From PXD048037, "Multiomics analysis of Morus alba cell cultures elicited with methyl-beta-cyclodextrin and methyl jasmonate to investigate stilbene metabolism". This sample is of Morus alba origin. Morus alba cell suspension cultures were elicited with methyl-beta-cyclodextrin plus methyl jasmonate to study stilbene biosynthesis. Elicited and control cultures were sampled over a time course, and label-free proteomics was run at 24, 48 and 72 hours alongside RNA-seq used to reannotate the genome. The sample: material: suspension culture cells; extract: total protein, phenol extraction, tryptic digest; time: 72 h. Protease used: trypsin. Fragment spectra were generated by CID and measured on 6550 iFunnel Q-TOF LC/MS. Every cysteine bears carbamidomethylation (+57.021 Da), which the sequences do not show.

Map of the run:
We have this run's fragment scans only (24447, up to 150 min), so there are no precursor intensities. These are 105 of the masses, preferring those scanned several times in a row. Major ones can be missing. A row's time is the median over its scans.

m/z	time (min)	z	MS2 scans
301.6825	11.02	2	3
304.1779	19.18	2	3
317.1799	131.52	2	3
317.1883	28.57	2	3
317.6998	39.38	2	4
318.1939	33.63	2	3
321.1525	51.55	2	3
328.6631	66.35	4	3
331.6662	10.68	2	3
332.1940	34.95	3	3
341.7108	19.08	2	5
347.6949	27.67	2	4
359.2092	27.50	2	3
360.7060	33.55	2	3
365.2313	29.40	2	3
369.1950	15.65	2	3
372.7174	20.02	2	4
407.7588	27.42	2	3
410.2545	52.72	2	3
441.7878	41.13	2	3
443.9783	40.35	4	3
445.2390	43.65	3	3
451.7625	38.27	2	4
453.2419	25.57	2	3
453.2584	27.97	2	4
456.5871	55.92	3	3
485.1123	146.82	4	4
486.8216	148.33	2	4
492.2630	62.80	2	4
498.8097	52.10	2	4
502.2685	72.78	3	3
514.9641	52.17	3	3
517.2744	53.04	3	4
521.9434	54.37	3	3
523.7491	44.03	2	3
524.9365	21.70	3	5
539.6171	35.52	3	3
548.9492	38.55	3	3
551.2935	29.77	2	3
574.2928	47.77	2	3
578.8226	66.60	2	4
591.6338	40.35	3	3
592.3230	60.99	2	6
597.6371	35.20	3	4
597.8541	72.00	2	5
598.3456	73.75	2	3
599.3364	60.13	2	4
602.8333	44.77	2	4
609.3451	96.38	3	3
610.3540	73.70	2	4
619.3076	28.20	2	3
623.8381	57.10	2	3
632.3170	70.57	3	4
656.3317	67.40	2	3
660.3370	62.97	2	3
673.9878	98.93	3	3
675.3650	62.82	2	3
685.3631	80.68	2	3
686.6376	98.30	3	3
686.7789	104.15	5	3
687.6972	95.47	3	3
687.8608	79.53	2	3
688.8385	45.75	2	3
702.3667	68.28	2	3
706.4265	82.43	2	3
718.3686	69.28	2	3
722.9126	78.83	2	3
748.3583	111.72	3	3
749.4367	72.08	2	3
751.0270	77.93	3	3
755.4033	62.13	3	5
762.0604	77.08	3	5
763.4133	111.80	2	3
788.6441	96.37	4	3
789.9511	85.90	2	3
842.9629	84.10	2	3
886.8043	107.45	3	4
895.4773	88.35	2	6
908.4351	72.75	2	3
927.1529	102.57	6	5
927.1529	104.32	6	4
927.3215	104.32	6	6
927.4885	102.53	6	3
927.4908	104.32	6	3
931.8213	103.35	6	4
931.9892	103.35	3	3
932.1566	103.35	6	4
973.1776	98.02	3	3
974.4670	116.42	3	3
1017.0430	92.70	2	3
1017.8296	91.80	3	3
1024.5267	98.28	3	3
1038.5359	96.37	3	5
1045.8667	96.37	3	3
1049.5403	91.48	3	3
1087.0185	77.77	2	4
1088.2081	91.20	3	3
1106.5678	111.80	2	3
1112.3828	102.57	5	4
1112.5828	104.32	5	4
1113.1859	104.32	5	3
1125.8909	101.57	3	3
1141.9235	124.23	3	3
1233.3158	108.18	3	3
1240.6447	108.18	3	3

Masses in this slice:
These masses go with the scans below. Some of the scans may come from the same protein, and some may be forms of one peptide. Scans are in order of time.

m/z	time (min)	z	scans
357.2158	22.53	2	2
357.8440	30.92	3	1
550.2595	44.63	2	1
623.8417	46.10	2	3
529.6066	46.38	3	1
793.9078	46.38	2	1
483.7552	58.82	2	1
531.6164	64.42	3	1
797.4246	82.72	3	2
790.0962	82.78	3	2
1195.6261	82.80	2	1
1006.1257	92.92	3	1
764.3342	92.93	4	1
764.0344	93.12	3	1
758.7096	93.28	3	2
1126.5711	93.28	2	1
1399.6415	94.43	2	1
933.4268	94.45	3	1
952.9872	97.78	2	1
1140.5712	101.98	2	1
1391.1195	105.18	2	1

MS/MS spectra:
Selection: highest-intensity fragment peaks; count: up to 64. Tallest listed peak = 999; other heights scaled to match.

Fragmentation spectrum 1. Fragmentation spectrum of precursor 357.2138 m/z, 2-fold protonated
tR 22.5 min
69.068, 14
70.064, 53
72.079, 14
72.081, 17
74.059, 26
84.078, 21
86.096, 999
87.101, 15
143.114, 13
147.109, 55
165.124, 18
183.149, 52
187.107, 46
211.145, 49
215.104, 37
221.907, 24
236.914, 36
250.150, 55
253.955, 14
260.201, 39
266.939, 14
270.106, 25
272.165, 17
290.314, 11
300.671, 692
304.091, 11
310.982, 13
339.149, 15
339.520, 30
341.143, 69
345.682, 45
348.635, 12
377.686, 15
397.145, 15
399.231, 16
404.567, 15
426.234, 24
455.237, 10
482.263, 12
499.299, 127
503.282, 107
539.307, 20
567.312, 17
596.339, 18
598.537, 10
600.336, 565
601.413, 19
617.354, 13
Interpreted peaks: 70.064 = imm. P; 86.096 = imm. L/I; 183.149 = a2; 211.145 = b2; 260.201 = y2; 270.106 = PGD internal; 300.671 = y6++; 341.143 = PGDA internal; 503.282 = y5; 567.312 = b6; 600.336 = y6
Possible identities:
1) IPGDALK [0.70]
From: phosphopyruvate hydratase (L484_003561, W9RDF9, Morus notabilis), if the peptide is right

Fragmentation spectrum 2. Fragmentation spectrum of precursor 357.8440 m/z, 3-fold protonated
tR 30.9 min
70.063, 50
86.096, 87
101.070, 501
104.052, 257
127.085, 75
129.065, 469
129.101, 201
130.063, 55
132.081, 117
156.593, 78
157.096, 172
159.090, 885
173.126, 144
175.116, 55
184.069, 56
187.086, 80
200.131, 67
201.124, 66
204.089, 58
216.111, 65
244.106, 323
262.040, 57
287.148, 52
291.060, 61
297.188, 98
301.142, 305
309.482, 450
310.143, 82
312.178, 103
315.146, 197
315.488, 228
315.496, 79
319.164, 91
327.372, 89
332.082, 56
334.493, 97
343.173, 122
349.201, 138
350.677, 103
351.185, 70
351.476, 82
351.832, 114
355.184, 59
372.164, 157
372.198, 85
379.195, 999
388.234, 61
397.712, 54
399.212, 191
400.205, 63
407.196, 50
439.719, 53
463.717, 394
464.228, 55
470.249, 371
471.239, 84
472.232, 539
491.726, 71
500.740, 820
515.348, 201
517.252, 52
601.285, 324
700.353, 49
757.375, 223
Interpreted peaks: 101.070 = a2; 104.052 = imm. M; 129.065 = b2; 129.101 = GV-CO internal; 156.593 = y2++; 157.096 = GV internal; 159.090 = imm. W; 175.116 = y1; 216.111 = GW-CO internal; 244.106 = GW internal; 287.148 = a3; 301.142 = y5++; 312.178 = y2; 315.146 = b3; 343.173 = WGV internal; 350.677 = y6++; 372.164 = b4; 379.195 = y7++; 399.212 = y3; 463.717 = y8-NH3++; 470.249 = y4; 471.239 = b5; 472.232 = y8++; 500.740 = y9++; 601.285 = y5; 700.353 = y6; 757.375 = y7
Possible identities:
1) AGWGVMASHR [0.99]
From: phosphopyruvate hydratase (L484_003561, W9RDF9, Morus notabilis)

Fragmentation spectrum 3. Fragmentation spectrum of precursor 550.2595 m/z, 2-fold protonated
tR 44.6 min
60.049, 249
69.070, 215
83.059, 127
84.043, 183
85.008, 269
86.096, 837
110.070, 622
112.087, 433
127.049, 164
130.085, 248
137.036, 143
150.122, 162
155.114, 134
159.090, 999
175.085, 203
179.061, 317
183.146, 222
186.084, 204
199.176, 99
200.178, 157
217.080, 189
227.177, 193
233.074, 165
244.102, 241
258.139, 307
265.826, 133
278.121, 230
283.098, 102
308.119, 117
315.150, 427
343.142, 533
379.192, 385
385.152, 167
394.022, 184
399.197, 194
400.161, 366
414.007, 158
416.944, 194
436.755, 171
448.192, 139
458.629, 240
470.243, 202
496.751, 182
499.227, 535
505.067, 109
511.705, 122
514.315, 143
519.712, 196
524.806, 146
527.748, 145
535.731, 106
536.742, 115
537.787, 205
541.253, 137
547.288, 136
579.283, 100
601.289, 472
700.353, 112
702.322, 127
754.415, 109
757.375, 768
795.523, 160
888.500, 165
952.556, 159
Interpreted peaks: 110.070 = imm. H; 112.087 = imm. R-NH3; 159.090 = imm. W; 315.150 = a3; 343.142 = b3; 379.192 = y7++; 400.161 = b4; 470.243 = y4; 499.227 = b5; 541.253 = precursor-H2O++; 601.289 = y5; 700.353 = y6; 757.375 = y7
Possible identities:
1) (fo)-AGWGVMASHR [0.40]
From: phosphopyruvate hydratase (L484_003561, W9RDF9, Morus notabilis), if the peptide is right

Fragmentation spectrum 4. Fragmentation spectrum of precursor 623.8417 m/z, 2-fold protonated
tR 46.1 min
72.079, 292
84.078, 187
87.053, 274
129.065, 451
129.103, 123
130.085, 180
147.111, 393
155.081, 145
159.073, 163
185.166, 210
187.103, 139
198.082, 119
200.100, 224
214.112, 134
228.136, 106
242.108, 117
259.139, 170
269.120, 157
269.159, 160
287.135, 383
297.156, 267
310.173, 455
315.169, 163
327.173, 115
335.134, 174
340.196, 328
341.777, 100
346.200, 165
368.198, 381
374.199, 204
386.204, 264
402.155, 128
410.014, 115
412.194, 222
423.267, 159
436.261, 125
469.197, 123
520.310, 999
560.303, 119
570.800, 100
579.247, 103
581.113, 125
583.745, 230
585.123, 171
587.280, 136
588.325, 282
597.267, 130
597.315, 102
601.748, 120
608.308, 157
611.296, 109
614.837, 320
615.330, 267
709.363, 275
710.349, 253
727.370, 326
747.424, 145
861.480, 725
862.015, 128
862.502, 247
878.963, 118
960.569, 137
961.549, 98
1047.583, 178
Interpreted peaks: 72.079 = imm. V; 129.065 = b2; 129.103 = y1-H2O; 130.085 = y1-NH3; 147.111 = y1; 200.100 = b3; 259.139 = a4; 269.120 = b4-H2O; 287.135 = b4; 310.173 = y2; 368.198 = b5-H2O; 386.204 = b5; 423.267 = y3; 520.310 = y4; 588.325 = y11++; 597.267 = b7-NH3; 614.837 = precursor-H2O++; 615.330 = precursor-NH3++; 709.363 = b8-H2O; 710.349 = b8-NH3; 727.370 = b8; 861.480 = y7; 960.569 = y8; 1047.583 = y9
Possible identities:
1) AGASVNNIPLYK [0.99]
From: phosphopyruvate hydratase (L484_003561, W9RDF9, Morus notabilis)

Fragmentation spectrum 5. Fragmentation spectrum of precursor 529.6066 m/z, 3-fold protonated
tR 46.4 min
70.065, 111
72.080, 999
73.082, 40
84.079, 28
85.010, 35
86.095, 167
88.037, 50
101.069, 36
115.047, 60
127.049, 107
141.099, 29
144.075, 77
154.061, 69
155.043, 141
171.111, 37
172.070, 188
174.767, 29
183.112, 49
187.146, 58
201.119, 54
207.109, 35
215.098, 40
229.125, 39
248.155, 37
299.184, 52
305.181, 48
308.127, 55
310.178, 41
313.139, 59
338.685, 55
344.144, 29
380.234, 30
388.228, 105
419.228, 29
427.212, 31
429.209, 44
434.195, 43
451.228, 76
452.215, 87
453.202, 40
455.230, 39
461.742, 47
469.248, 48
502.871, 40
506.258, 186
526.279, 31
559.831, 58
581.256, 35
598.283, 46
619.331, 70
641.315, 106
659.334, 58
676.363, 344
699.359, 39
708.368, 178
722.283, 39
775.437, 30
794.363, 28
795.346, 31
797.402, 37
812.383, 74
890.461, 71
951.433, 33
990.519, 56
Interpreted peaks: 70.065 = imm. P; 72.080 = imm. V; 86.095 = imm. L/I; 144.075 = a2; 154.061 = b2-H2O; 155.043 = b2-NH3; 171.111 = GL internal; 172.070 = b2; 305.181 = y3; 310.178 = y6++; 338.685 = y7++; 344.144 = EVD internal; 419.228 = y4; 451.228 = b5-H2O; 452.215 = b5-NH3; 469.248 = b5; 506.258 = y5; 581.256 = b6-NH3; 598.283 = b6; 619.331 = y6; 641.315 = PTVEVD internal; 659.334 = y7-NH3; 676.363 = y7; 699.359 = y14-H2O++; 708.368 = y14++; 775.437 = y8; 794.363 = b8-H2O; 795.346 = b8-NH3; 812.383 = b8; 890.461 = y9; 951.433 = b10-NH3
Possible identities:
1) GNPTVEVDVGLSNGTK [0.99]
From: phosphopyruvate hydratase (L484_003561, W9RDF9, Morus notabilis)

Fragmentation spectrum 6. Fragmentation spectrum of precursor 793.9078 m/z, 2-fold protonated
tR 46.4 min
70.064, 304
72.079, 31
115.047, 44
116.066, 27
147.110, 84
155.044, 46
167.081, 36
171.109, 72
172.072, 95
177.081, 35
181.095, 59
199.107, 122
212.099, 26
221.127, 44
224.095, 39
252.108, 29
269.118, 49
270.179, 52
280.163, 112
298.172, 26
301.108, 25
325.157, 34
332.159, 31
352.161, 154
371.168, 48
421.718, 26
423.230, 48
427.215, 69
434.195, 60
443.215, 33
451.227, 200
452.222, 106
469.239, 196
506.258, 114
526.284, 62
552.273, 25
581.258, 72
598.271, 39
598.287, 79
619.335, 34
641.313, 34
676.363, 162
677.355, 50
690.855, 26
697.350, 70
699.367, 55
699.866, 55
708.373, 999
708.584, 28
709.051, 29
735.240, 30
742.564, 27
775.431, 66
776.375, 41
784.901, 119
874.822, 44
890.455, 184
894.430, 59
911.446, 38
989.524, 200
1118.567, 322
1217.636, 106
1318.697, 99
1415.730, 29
The same neutral mass as scan 5, at another charge and at about the same time. The peaks in common include that scan's b5, b6, y5, y6, y7, y8, y9 and y14++.
Interpreted peaks: 70.064 = imm. P; 72.079 = imm. V; 147.110 = y1; 155.044 = b2-NH3; 172.072 = b2; 199.107 = PT internal; 270.179 = VGL internal; 352.161 = b4-H2O; 427.215 = PTVE internal; 443.215 = VEVD internal; 451.227 = b5-H2O; 469.239 = b5; 506.258 = y5; 526.284 = PTVEV internal; 581.258 = b6-NH3; 598.287 = b6; 619.335 = y6; 641.313 = PTVEVD internal; 676.363 = y7; 697.350 = b7; 699.367 = y14-H2O++; 699.866 = y14-NH3++; 708.373 = y14++; 775.431 = y8; 784.901 = precursor-H2O++; 890.455 = y9; 894.430 = b9-NH3; 911.446 = b9; 989.524 = y10; 1118.567 = y11; 1217.636 = y12; 1318.697 = y13; 1415.730 = y14
Possible identities:
1) GNPTVEVDVGLSNGTK [0.99]
From: phosphopyruvate hydratase (L484_003561, W9RDF9, Morus notabilis)

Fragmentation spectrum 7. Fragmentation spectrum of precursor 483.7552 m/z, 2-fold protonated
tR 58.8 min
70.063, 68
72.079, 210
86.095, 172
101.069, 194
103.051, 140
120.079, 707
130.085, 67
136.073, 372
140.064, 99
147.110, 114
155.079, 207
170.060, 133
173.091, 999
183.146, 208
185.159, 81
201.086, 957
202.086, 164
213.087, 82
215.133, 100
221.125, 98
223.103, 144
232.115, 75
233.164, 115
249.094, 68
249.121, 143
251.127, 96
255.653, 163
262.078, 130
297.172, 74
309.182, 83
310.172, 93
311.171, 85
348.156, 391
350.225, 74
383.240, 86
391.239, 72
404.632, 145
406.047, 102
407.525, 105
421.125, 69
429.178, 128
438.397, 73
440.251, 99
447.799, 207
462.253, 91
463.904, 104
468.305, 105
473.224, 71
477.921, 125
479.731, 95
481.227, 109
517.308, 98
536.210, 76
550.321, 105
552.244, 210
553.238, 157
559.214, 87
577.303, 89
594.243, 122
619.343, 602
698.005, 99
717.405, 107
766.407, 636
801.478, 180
Interpreted peaks: 70.063 = imm. P; 86.095 = imm. L/I; 120.079 = imm. F; 130.085 = y1-NH3; 147.110 = y1; 173.091 = a2; 201.086 = b2; 202.086 = b2 13C; 310.172 = y5++; 348.156 = b3; 619.343 = y5; 766.407 = y6
Possible identities:
1) AEFPIFDK [0.50]
From: Glutathione peroxidase (L484_024694, W9RT74, Morus notabilis), if the peptide is right

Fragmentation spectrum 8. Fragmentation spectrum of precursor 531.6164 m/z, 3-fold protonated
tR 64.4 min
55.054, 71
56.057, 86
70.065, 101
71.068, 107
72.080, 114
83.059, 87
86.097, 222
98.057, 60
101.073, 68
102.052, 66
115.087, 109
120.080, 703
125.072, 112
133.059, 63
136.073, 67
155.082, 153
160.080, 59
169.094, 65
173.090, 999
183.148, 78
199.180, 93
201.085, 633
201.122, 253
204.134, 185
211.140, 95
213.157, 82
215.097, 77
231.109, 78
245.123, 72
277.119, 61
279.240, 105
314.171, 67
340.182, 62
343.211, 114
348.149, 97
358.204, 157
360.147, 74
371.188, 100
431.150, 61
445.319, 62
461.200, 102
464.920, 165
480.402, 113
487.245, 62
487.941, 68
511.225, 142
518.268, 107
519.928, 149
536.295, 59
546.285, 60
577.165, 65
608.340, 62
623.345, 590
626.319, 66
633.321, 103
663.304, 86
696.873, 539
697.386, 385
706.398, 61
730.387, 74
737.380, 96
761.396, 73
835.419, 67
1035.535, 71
Interpreted peaks: 70.065 = imm. P; 72.080 = imm. V; 86.097 = imm. L/I; 120.080 = imm. F; 173.090 = a2; 201.085 = b2; 204.134 = y2; 277.119 = EF internal; 314.171 = y6-H2O++; 348.149 = b3; 464.920 = y12+++; 518.268 = y9++; 546.285 = y5; 623.345 = y11++; 696.873 = y12++; 761.396 = y13++; 1035.535 = y9
Possible identities:
1) AEFPIFDKVEVNGK [0.90]
From: Glutathione peroxidase (L484_024694, W9RT74, Morus notabilis)

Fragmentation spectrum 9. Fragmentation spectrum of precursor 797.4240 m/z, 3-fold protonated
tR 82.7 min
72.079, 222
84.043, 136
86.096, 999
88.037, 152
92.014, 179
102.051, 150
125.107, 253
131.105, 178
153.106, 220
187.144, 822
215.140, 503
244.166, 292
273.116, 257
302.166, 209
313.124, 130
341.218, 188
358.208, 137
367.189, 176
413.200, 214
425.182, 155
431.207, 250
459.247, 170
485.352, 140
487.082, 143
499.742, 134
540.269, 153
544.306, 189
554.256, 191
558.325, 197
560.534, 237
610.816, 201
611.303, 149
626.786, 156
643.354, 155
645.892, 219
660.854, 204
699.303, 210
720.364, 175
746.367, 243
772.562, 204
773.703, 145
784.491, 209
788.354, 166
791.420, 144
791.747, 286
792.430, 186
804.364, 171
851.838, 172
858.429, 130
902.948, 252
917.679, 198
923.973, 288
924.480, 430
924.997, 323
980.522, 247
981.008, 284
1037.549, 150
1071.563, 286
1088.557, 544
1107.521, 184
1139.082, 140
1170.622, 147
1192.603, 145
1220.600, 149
Interpreted peaks: 72.079 = imm. V; 84.043 = imm. E-H2O; 86.096 = imm. L/I; 187.144 = a2; 215.140 = b2; 244.166 = y2; 302.166 = b3; 341.218 = VQI internal; 358.208 = y3; 413.200 = b4-H2O; 431.207 = b4; 459.247 = y4; 544.306 = b5; 558.325 = y5; 784.491 = y7; 791.420 = precursor-H2O+++; 791.747 = precursor-NH3+++; 923.973 = y17++; 924.480 = y17++ 13C; 980.522 = y18++; 1071.563 = y10; 1088.557 = y20++; 1107.521 = b10; 1139.082 = y21++; 1170.622 = y11; 1220.600 = b11
Possible identities:
1) LTSEIGEQVQIVGDDLLVTNPK with a sodium ion in place of a proton (+21.982 Da); the site is not settled [0.90]
From: phosphopyruvate hydratase (L484_003561, W9RDF9, Morus notabilis)

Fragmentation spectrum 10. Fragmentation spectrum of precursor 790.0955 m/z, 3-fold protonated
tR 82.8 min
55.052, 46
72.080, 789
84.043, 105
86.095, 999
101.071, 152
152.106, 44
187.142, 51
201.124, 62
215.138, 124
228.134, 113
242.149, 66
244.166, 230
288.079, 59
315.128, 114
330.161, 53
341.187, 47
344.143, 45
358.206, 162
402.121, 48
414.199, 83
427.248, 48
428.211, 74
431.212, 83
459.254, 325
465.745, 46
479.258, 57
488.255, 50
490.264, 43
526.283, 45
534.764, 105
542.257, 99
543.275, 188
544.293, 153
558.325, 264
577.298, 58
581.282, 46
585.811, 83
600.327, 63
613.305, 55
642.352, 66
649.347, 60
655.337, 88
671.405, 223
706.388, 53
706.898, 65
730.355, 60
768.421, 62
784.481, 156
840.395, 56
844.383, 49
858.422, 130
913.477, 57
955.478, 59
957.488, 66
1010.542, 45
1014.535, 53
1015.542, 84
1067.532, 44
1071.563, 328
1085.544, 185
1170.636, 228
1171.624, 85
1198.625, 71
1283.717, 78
Compared with scan 9, the neutral mass is about 21.99 Da lighter. Recurring here: scan 9's b5, y2, y3, y4, y5, y7, y10 and y11. Shifted by that mass: that scan's b10 to 1085.544, b11 to 1198.625.
Interpreted peaks: 72.080 = imm. V; 84.043 = imm. E-H2O; 86.095 = imm. L/I; 101.071 = imm. Q; 187.142 = a2; 201.124 = VT internal; 215.138 = b2; 228.134 = QV internal; 242.149 = QI internal; 244.166 = y2; 288.079 = GDD internal; 315.128 = GEQ internal; 341.187 = y3-NH3; 344.143 = DDL internal; 358.206 = y3; 414.199 = GEQV internal; 428.211 = IGEQ internal; 431.212 = b4; 459.254 = y4; 526.283 = b5-H2O; 544.293 = b5; 558.325 = y5; 577.298 = y11-NH3++; 585.811 = y11++; 642.352 = y12++; 671.405 = y6; 706.388 = y13++; 730.355 = b7; 784.481 = y7; 840.395 = b8-H2O; 858.422 = b8; 957.488 = b9; 1014.535 = y9; 1067.532 = b10-H2O; 1071.563 = y10; 1085.544 = b10; 1170.636 = y11; 1198.625 = b11; 1283.717 = y12
Possible identities:
1) LTSEIGEQVQIVGDDLLVTNPK [0.99]
From: phosphopyruvate hydratase (L484_003561, W9RDF9, Morus notabilis)

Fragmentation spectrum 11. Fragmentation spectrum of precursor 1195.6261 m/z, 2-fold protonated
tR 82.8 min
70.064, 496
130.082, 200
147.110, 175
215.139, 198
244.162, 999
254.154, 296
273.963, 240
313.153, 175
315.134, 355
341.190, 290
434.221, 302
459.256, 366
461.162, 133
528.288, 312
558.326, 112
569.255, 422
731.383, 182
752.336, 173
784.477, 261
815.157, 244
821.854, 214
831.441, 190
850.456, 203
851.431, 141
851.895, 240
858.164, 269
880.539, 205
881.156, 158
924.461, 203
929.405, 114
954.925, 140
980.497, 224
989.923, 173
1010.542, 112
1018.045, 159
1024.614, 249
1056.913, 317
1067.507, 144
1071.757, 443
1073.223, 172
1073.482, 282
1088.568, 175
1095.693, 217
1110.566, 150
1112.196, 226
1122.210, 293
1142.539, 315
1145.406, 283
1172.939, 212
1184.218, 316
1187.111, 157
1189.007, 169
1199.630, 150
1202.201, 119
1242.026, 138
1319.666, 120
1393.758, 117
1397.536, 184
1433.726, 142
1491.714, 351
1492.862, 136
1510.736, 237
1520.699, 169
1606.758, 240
Interpreted peaks: 70.064 = imm. P; 147.110 = y1; 215.139 = b2; 244.162 = y2; 459.256 = y4; 558.326 = y5; 752.336 = b7; 784.477 = y7; 1088.568 = y20++; 1187.111 = precursor-NH3++; 1319.666 = b12; 1393.758 = y13-H2O; 1491.714 = b14; 1492.862 = y14-H2O; 1606.758 = b15
Possible identities:
1) LTSEIGEQVQIVGDDLLVTNPK + a sodium ion in place of a proton (+21.982 Da) (site open) [0.40]
From: phosphopyruvate hydratase (L484_003561, W9RDF9, Morus notabilis), if the peptide is right

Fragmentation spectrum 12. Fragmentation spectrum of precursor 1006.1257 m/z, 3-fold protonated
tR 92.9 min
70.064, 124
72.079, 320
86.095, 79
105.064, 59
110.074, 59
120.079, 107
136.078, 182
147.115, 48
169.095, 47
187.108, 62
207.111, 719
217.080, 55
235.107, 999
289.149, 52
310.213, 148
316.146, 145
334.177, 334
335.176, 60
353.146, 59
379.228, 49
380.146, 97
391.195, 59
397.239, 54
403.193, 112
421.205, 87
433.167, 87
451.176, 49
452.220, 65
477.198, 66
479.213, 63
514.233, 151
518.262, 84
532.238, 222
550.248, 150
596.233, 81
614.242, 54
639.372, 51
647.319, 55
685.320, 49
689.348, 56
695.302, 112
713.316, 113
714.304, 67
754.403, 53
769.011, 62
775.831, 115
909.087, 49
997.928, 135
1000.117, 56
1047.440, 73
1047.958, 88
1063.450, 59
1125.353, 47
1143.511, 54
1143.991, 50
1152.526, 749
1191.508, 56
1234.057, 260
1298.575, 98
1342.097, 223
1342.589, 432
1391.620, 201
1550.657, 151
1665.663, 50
Interpreted peaks: 70.064 = imm. P; 72.079 = imm. V; 86.095 = imm. L/I; 110.074 = imm. H; 120.079 = imm. F; 136.078 = imm. Y; 147.115 = y1; 187.108 = VS internal; 207.111 = a2; 217.080 = SE internal; 235.107 = b2; 310.213 = PIV internal; 334.177 = b3; 380.146 = SEY internal; 403.193 = b4-H2O; 421.205 = b4; 477.198 = SEYP internal; 479.213 = VSEY internal; 518.262 = y4; 532.238 = y8++; 550.248 = b5; 639.372 = PIVSIE internal; 647.319 = y5; 685.320 = a6; 695.302 = b6-H2O; 713.316 = b6; 775.831 = y12++; 997.928 = y16++; 1000.117 = precursor-H2O+++; 1047.440 = y17++; 1063.450 = y8; 1143.511 = y19-H2O++; 1143.991 = y19-NH3++; 1152.526 = y19++; 1191.508 = y9; 1234.057 = y20++; 1298.575 = y21++; 1342.097 = y22++; 1342.589 = y22++ 13C; 1391.620 = y23++; 1550.657 = y12; 1665.663 = y13
Possible identities:
1) SFVSEYPIVSIEDPFDQDDWEHYAK [0.99]
From: phosphopyruvate hydratase (L484_003561, W9RDF9, Morus notabilis)

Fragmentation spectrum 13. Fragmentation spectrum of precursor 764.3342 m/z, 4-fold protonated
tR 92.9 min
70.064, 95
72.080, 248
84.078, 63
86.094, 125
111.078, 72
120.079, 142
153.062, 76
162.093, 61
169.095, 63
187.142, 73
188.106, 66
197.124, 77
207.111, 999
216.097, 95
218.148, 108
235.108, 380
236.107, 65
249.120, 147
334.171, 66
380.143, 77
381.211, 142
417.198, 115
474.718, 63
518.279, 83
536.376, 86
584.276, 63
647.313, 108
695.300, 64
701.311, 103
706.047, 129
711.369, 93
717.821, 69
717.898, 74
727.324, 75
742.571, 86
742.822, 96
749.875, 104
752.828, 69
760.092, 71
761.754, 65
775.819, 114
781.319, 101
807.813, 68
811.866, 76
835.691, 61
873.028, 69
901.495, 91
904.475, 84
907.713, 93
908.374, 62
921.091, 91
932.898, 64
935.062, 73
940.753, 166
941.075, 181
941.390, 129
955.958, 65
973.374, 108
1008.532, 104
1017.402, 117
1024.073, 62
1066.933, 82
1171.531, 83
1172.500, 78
Interpreted peaks: 70.064 = imm. P; 72.080 = imm. V; 86.094 = imm. L/I; 120.079 = imm. F; 207.111 = a2; 218.148 = y2; 235.108 = b2; 334.171 = b3; 380.143 = SEY internal; 381.211 = y3; 417.198 = y6++; 474.718 = y7++; 518.279 = y4; 647.313 = y5; 695.300 = b6-H2O; 742.571 = y24++++; 742.822 = y24++++ 13C; 775.819 = y12++; 781.319 = y19+++; 835.691 = y20+++; 907.713 = y22+++; 940.753 = y23+++; 973.374 = y15++
Possible identities:
1) SFVSEYPIVSIEDPFDQDDWEHYAK, carrying a potassium ion in place of a proton (+37.956 Da) at an undetermined site [0.40]
From: phosphopyruvate hydratase (L484_003561, W9RDF9, Morus notabilis), if the peptide is right

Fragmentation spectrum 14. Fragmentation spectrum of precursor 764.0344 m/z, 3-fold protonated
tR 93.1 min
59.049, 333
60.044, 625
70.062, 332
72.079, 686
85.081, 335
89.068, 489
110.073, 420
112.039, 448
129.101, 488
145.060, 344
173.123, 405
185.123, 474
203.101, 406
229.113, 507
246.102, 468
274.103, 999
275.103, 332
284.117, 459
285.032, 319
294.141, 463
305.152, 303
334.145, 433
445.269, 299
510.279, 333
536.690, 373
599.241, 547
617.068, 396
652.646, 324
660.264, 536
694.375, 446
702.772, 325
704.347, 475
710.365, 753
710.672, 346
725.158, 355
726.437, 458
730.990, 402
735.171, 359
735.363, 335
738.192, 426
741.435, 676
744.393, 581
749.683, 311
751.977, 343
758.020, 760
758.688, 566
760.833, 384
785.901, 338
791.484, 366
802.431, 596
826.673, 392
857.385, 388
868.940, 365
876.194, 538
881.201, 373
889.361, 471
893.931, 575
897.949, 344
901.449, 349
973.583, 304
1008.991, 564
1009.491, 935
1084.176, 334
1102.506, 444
Interpreted peaks: -
Possible identities: no confident match

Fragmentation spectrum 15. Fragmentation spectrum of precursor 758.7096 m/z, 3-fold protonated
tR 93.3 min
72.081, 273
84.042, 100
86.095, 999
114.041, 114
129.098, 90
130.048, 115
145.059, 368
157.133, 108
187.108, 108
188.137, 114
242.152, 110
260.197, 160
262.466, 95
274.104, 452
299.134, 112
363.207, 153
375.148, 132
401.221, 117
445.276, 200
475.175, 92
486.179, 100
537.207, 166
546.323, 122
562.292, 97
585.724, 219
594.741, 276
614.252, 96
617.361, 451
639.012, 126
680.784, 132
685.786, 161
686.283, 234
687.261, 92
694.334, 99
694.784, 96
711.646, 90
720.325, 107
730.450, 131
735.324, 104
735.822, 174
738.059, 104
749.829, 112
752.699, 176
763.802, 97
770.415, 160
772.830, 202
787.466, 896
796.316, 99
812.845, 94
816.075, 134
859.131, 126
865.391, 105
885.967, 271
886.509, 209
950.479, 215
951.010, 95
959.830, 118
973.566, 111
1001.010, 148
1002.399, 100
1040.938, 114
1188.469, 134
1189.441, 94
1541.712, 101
Interpreted peaks: 72.081 = imm. V; 86.095 = imm. L/I; 145.059 = b2; 187.108 = SV internal; 242.152 = QI internal; 260.197 = y2; 274.104 = b3; 375.148 = b4; 445.276 = y4; 486.179 = b5-H2O; 546.323 = y5; 617.361 = y6; 730.450 = y7; 752.699 = precursor-H2O+++; 787.466 = y8; 885.967 = y17++; 950.479 = y18++; 973.566 = y10; 1001.010 = y19++; 1188.469 = b11
Possible identities:
1) SGETEDTFIADLSVGLATGQIK with a sodium ion in place of a proton (+21.982 Da) (unlocalised) [0.90]
From: phosphopyruvate hydratase (L484_003561, W9RDF9, Morus notabilis)

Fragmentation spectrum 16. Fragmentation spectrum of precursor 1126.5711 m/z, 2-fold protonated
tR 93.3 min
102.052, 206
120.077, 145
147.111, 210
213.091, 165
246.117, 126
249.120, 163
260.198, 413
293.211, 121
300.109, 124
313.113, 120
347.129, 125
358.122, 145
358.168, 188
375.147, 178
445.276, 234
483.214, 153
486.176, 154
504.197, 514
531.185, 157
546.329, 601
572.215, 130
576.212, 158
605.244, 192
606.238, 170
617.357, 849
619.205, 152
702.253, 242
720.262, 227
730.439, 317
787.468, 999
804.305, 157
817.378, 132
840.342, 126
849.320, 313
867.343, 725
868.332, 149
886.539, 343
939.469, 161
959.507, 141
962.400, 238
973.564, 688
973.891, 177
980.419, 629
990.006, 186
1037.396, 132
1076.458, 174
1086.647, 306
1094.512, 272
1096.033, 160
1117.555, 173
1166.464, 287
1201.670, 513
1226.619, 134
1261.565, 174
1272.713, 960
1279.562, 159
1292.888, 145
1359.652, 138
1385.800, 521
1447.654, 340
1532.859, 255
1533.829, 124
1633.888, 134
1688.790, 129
Compared with scan 15, this peptide measures about 21.98 Da lighter. Shared peaks include scan 15's b4, y2, y4, y5, y6, y7, y8 and y10. Shifted by that mass, divided by the ion's charge: that scan's b11 to 1166.464, y19++ to 990.006.
Interpreted peaks: 147.111 = y1; 260.198 = y2; 358.168 = ATGQ internal; 375.147 = b4; 445.276 = y4; 486.176 = b5-H2O; 504.197 = b5; 546.329 = y5; 617.357 = y6; 702.253 = b7-H2O; 720.262 = b7; 730.439 = y7; 787.468 = y8; 849.320 = b8-H2O; 867.343 = b8; 886.539 = y9; 962.400 = b9-H2O; 973.564 = y10; 980.419 = b9; 990.006 = y19++; 1086.647 = y11; 1117.555 = precursor-H2O++; 1166.464 = b11; 1201.670 = y12; 1261.565 = b12-H2O; 1272.713 = y13; 1279.562 = b12; 1385.800 = y14; 1447.654 = b14-H2O; 1532.859 = y15; 1633.888 = y16; 1688.790 = b17-H2O
Possible identities:
1) SGETEDTFIADLSVGLATGQIK [0.99]
From: phosphopyruvate hydratase (L484_003561, W9RDF9, Morus notabilis)

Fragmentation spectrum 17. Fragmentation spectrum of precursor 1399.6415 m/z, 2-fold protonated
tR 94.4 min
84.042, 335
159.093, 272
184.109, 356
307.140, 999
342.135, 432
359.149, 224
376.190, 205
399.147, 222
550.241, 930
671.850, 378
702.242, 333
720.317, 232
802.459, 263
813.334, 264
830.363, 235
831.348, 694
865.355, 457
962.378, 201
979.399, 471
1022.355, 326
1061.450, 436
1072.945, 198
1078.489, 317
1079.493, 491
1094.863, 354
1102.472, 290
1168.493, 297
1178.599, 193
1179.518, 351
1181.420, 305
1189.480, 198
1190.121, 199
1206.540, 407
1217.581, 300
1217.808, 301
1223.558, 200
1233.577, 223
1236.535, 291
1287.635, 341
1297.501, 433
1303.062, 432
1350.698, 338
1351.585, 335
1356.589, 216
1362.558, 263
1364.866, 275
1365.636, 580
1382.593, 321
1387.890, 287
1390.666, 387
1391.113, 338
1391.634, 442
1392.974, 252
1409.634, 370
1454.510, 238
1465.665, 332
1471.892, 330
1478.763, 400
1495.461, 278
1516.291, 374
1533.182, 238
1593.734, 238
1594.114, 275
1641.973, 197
Interpreted peaks: 84.042 = imm. E-H2O; 159.093 = imm. W; 307.140 = y2; 342.135 = b3-NH3; 359.149 = b3; 550.241 = y4; 830.363 = b7-H2O; 831.348 = b7-NH3; 865.355 = y6; 962.378 = b8-NH3; 979.399 = b8; 1061.450 = b9-NH3; 1078.489 = b9; 1179.518 = y9; 1206.540 = b10; 1236.535 = y10; 1351.585 = y11; 1391.113 = precursor-NH3++
Possible identities:
1) QTEIDNFMVQQLDGTVNEWGWCK [0.90]
From: phosphopyruvate hydratase (L484_003561, W9RDF9, Morus notabilis)

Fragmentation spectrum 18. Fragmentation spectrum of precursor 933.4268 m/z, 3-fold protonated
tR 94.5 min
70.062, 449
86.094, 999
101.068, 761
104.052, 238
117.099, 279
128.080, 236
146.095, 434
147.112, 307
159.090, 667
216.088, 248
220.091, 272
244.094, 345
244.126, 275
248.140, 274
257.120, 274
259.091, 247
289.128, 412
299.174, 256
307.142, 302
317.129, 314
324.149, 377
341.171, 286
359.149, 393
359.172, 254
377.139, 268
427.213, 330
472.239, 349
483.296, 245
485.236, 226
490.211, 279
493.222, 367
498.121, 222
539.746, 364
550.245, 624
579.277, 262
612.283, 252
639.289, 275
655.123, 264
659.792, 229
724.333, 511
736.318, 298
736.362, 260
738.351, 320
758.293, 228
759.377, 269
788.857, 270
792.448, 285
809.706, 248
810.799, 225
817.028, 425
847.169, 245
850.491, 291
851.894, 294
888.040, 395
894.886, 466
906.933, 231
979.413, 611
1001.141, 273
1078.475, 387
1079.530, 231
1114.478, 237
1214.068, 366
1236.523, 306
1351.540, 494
The same neutral mass as scan 17, in a different charge state and at about the same time. Recurring here: scan 17's b3, b8, b9, y2, y4 and y10.
Interpreted peaks: 86.094 = imm. L/I; 101.068 = a1; 104.052 = imm. M; 147.112 = y1; 159.090 = imm. W; 307.142 = y2; 359.149 = b3; 359.172 = MVQ internal; 472.239 = b4; 485.236 = QQLD internal; 490.211 = y7++; 493.222 = y3; 539.746 = y8++; 550.245 = y4; 724.333 = y12-NH3++; 736.318 = y5; 851.894 = y14-H2O++; 979.413 = b8; 1078.475 = b9; 1236.523 = y10; 1351.540 = y11
Possible identities:
1) QTEIDNFMVQQLDGTVNEWGWCK [0.99]
From: phosphopyruvate hydratase (L484_003561, W9RDF9, Morus notabilis)

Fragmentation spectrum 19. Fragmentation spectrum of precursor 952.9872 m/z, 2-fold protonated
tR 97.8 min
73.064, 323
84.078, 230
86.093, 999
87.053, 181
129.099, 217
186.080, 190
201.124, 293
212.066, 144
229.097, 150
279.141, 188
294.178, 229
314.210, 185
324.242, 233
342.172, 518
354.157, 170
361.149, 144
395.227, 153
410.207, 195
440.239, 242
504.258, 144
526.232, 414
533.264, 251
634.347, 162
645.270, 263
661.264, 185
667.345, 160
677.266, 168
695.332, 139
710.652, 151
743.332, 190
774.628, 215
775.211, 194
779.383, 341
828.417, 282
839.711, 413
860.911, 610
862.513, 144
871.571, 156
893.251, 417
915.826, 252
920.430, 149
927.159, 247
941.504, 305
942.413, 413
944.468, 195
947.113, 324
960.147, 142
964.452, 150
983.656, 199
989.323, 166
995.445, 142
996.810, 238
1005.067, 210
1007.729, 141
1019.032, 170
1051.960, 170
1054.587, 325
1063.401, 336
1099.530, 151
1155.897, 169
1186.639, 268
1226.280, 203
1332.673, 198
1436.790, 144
Interpreted peaks: -
Possible identities: no peptide assigned

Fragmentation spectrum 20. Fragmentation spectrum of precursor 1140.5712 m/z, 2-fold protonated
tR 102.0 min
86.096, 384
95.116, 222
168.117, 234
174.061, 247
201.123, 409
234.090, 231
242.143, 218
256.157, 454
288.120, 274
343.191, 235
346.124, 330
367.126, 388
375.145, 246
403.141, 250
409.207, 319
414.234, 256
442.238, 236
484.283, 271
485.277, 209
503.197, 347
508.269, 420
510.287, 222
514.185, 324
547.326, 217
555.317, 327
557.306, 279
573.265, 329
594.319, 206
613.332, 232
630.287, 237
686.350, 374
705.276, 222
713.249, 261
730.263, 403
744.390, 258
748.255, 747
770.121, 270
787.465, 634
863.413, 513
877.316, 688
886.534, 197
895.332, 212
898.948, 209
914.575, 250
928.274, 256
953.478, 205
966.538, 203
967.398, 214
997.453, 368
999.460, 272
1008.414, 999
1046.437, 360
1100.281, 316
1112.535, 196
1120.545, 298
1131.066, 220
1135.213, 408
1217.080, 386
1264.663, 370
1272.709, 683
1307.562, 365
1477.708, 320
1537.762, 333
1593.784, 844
Interpreted peaks: 86.096 = imm. L/I; 288.120 = GET internal; 346.124 = TED internal; 403.141 = b4; 748.255 = b7; 787.465 = y8; 877.316 = b8-H2O; 886.534 = y9; 895.332 = b8; 1008.414 = b9; 1272.709 = y13; 1307.562 = b12
Possible identities:
1) (fo)-SGETEDTFIADLSVGLATGQIK [0.30]
From: phosphopyruvate hydratase (L484_003561, W9RDF9, Morus notabilis), if the peptide is right

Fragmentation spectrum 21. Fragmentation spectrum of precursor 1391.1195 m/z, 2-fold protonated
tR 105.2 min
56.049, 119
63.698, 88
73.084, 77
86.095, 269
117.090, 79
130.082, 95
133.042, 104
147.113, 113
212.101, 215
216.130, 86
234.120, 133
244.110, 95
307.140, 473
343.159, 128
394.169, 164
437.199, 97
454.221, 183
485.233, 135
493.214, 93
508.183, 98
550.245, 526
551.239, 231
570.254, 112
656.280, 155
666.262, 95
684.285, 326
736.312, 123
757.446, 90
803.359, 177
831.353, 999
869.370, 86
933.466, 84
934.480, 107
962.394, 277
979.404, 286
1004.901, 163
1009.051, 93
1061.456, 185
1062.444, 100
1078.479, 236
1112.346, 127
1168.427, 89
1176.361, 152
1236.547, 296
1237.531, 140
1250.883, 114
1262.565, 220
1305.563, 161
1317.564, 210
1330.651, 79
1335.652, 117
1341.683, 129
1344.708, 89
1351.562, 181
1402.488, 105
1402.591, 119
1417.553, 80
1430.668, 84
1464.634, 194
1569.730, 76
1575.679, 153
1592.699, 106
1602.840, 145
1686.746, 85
Compared with scan 18, the neutral mass is about 17.03 Da lighter. Recurring here: scan 18's y1, y2, y3, y4, y5, y10 and y11. Shifted by that mass: that scan's b8 to 962.394, b9 to 1061.456.
Interpreted peaks: 86.095 = imm. L/I; 133.042 = imm. C(cam); 147.113 = y1; 307.140 = y2; 343.159 = IDN internal; 437.199 = b4-H2O; 485.233 = QQLD internal; 493.214 = y3; 508.183 = DNFM internal; 550.245 = y4; 666.262 = b6-H2O; 684.285 = b6; 736.312 = y5; 831.353 = b7; 962.394 = b8; 979.404 = y7; 1061.456 = b9; 1078.479 = y8; 1236.547 = y10; 1317.564 = b11; 1351.562 = y11; 1430.668 = b12; 1464.634 = y12; 1575.679 = y13-NH3; 1592.699 = y13; 1686.746 = b15-NH3
Possible identities:
1) (pyro)-QTEIDNFMVQQLDGTVNEWGWCK [0.99]
From: phosphopyruvate hydratase (L484_003561, W9RDF9, Morus notabilis)

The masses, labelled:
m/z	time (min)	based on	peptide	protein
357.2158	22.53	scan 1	IPGDALK (uncertain)	phosphopyruvate hydratase (W9RDF9), if the peptide is right
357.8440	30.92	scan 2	AGWGVMASHR	phosphopyruvate hydratase (W9RDF9)
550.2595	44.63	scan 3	(fo)-AGWGVMASHR (only a guess)	phosphopyruvate hydratase (W9RDF9), if the peptide is right
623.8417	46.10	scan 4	AGASVNNIPLYK	phosphopyruvate hydratase (W9RDF9)
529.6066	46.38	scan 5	GNPTVEVDVGLSNGTK	phosphopyruvate hydratase (W9RDF9)
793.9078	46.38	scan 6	GNPTVEVDVGLSNGTK	phosphopyruvate hydratase (W9RDF9)
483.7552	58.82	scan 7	AEFPIFDK (only a guess)	Glutathione peroxidase (W9RT74), if the peptide is right
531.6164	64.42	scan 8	AEFPIFDKVEVNGK	Glutathione peroxidase (W9RT74)
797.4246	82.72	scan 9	LTSEIGEQVQIVGDDLLVTNPK and a sodium ion in place of a proton (+21.982 Da), position not fixed by the fragments	phosphopyruvate hydratase (W9RDF9)
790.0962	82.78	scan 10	LTSEIGEQVQIVGDDLLVTNPK	phosphopyruvate hydratase (W9RDF9)
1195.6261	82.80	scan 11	LTSEIGEQVQIVGDDLLVTNPK and a sodium ion in place of a proton (+21.982 Da), position not fixed by the fragments (only a guess)	phosphopyruvate hydratase (W9RDF9), if the peptide is right
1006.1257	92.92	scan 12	SFVSEYPIVSIEDPFDQDDWEHYAK	phosphopyruvate hydratase (W9RDF9)
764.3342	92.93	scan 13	SFVSEYPIVSIEDPFDQDDWEHYAK with a potassium ion in place of a proton (+37.956 Da) (unlocalised) (only a guess)	phosphopyruvate hydratase (W9RDF9), if the peptide is right
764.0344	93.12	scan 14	no label	-
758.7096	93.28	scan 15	SGETEDTFIADLSVGLATGQIK plus a sodium ion in place of a proton (+21.982 Da), site not determined	phosphopyruvate hydratase (W9RDF9)
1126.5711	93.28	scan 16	SGETEDTFIADLSVGLATGQIK	phosphopyruvate hydratase (W9RDF9)
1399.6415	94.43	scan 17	QTEIDNFMVQQLDGTVNEWGWCK	phosphopyruvate hydratase (W9RDF9)
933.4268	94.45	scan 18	QTEIDNFMVQQLDGTVNEWGWCK	phosphopyruvate hydratase (W9RDF9)
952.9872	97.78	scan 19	no label	-
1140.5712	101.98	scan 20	(fo)-SGETEDTFIADLSVGLATGQIK (only a guess)	phosphopyruvate hydratase (W9RDF9), if the peptide is right
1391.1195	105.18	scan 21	(pyro)-QTEIDNFMVQQLDGTVNEWGWCK	phosphopyruvate hydratase (W9RDF9)

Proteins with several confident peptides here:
- Scans 2, 4, 5, 6, 9, 10, 12, 15, 16, 17, 18 and 21: 7 peptides of phosphopyruvate hydratase (L484_003561, W9RDF9, Morus notabilis). These scans cover residues 17-32, 86-108, 126-137, 289-335 and 372-403 of its 444 residues. Scans 1, 3, 11, 13 and 20 may belong here too.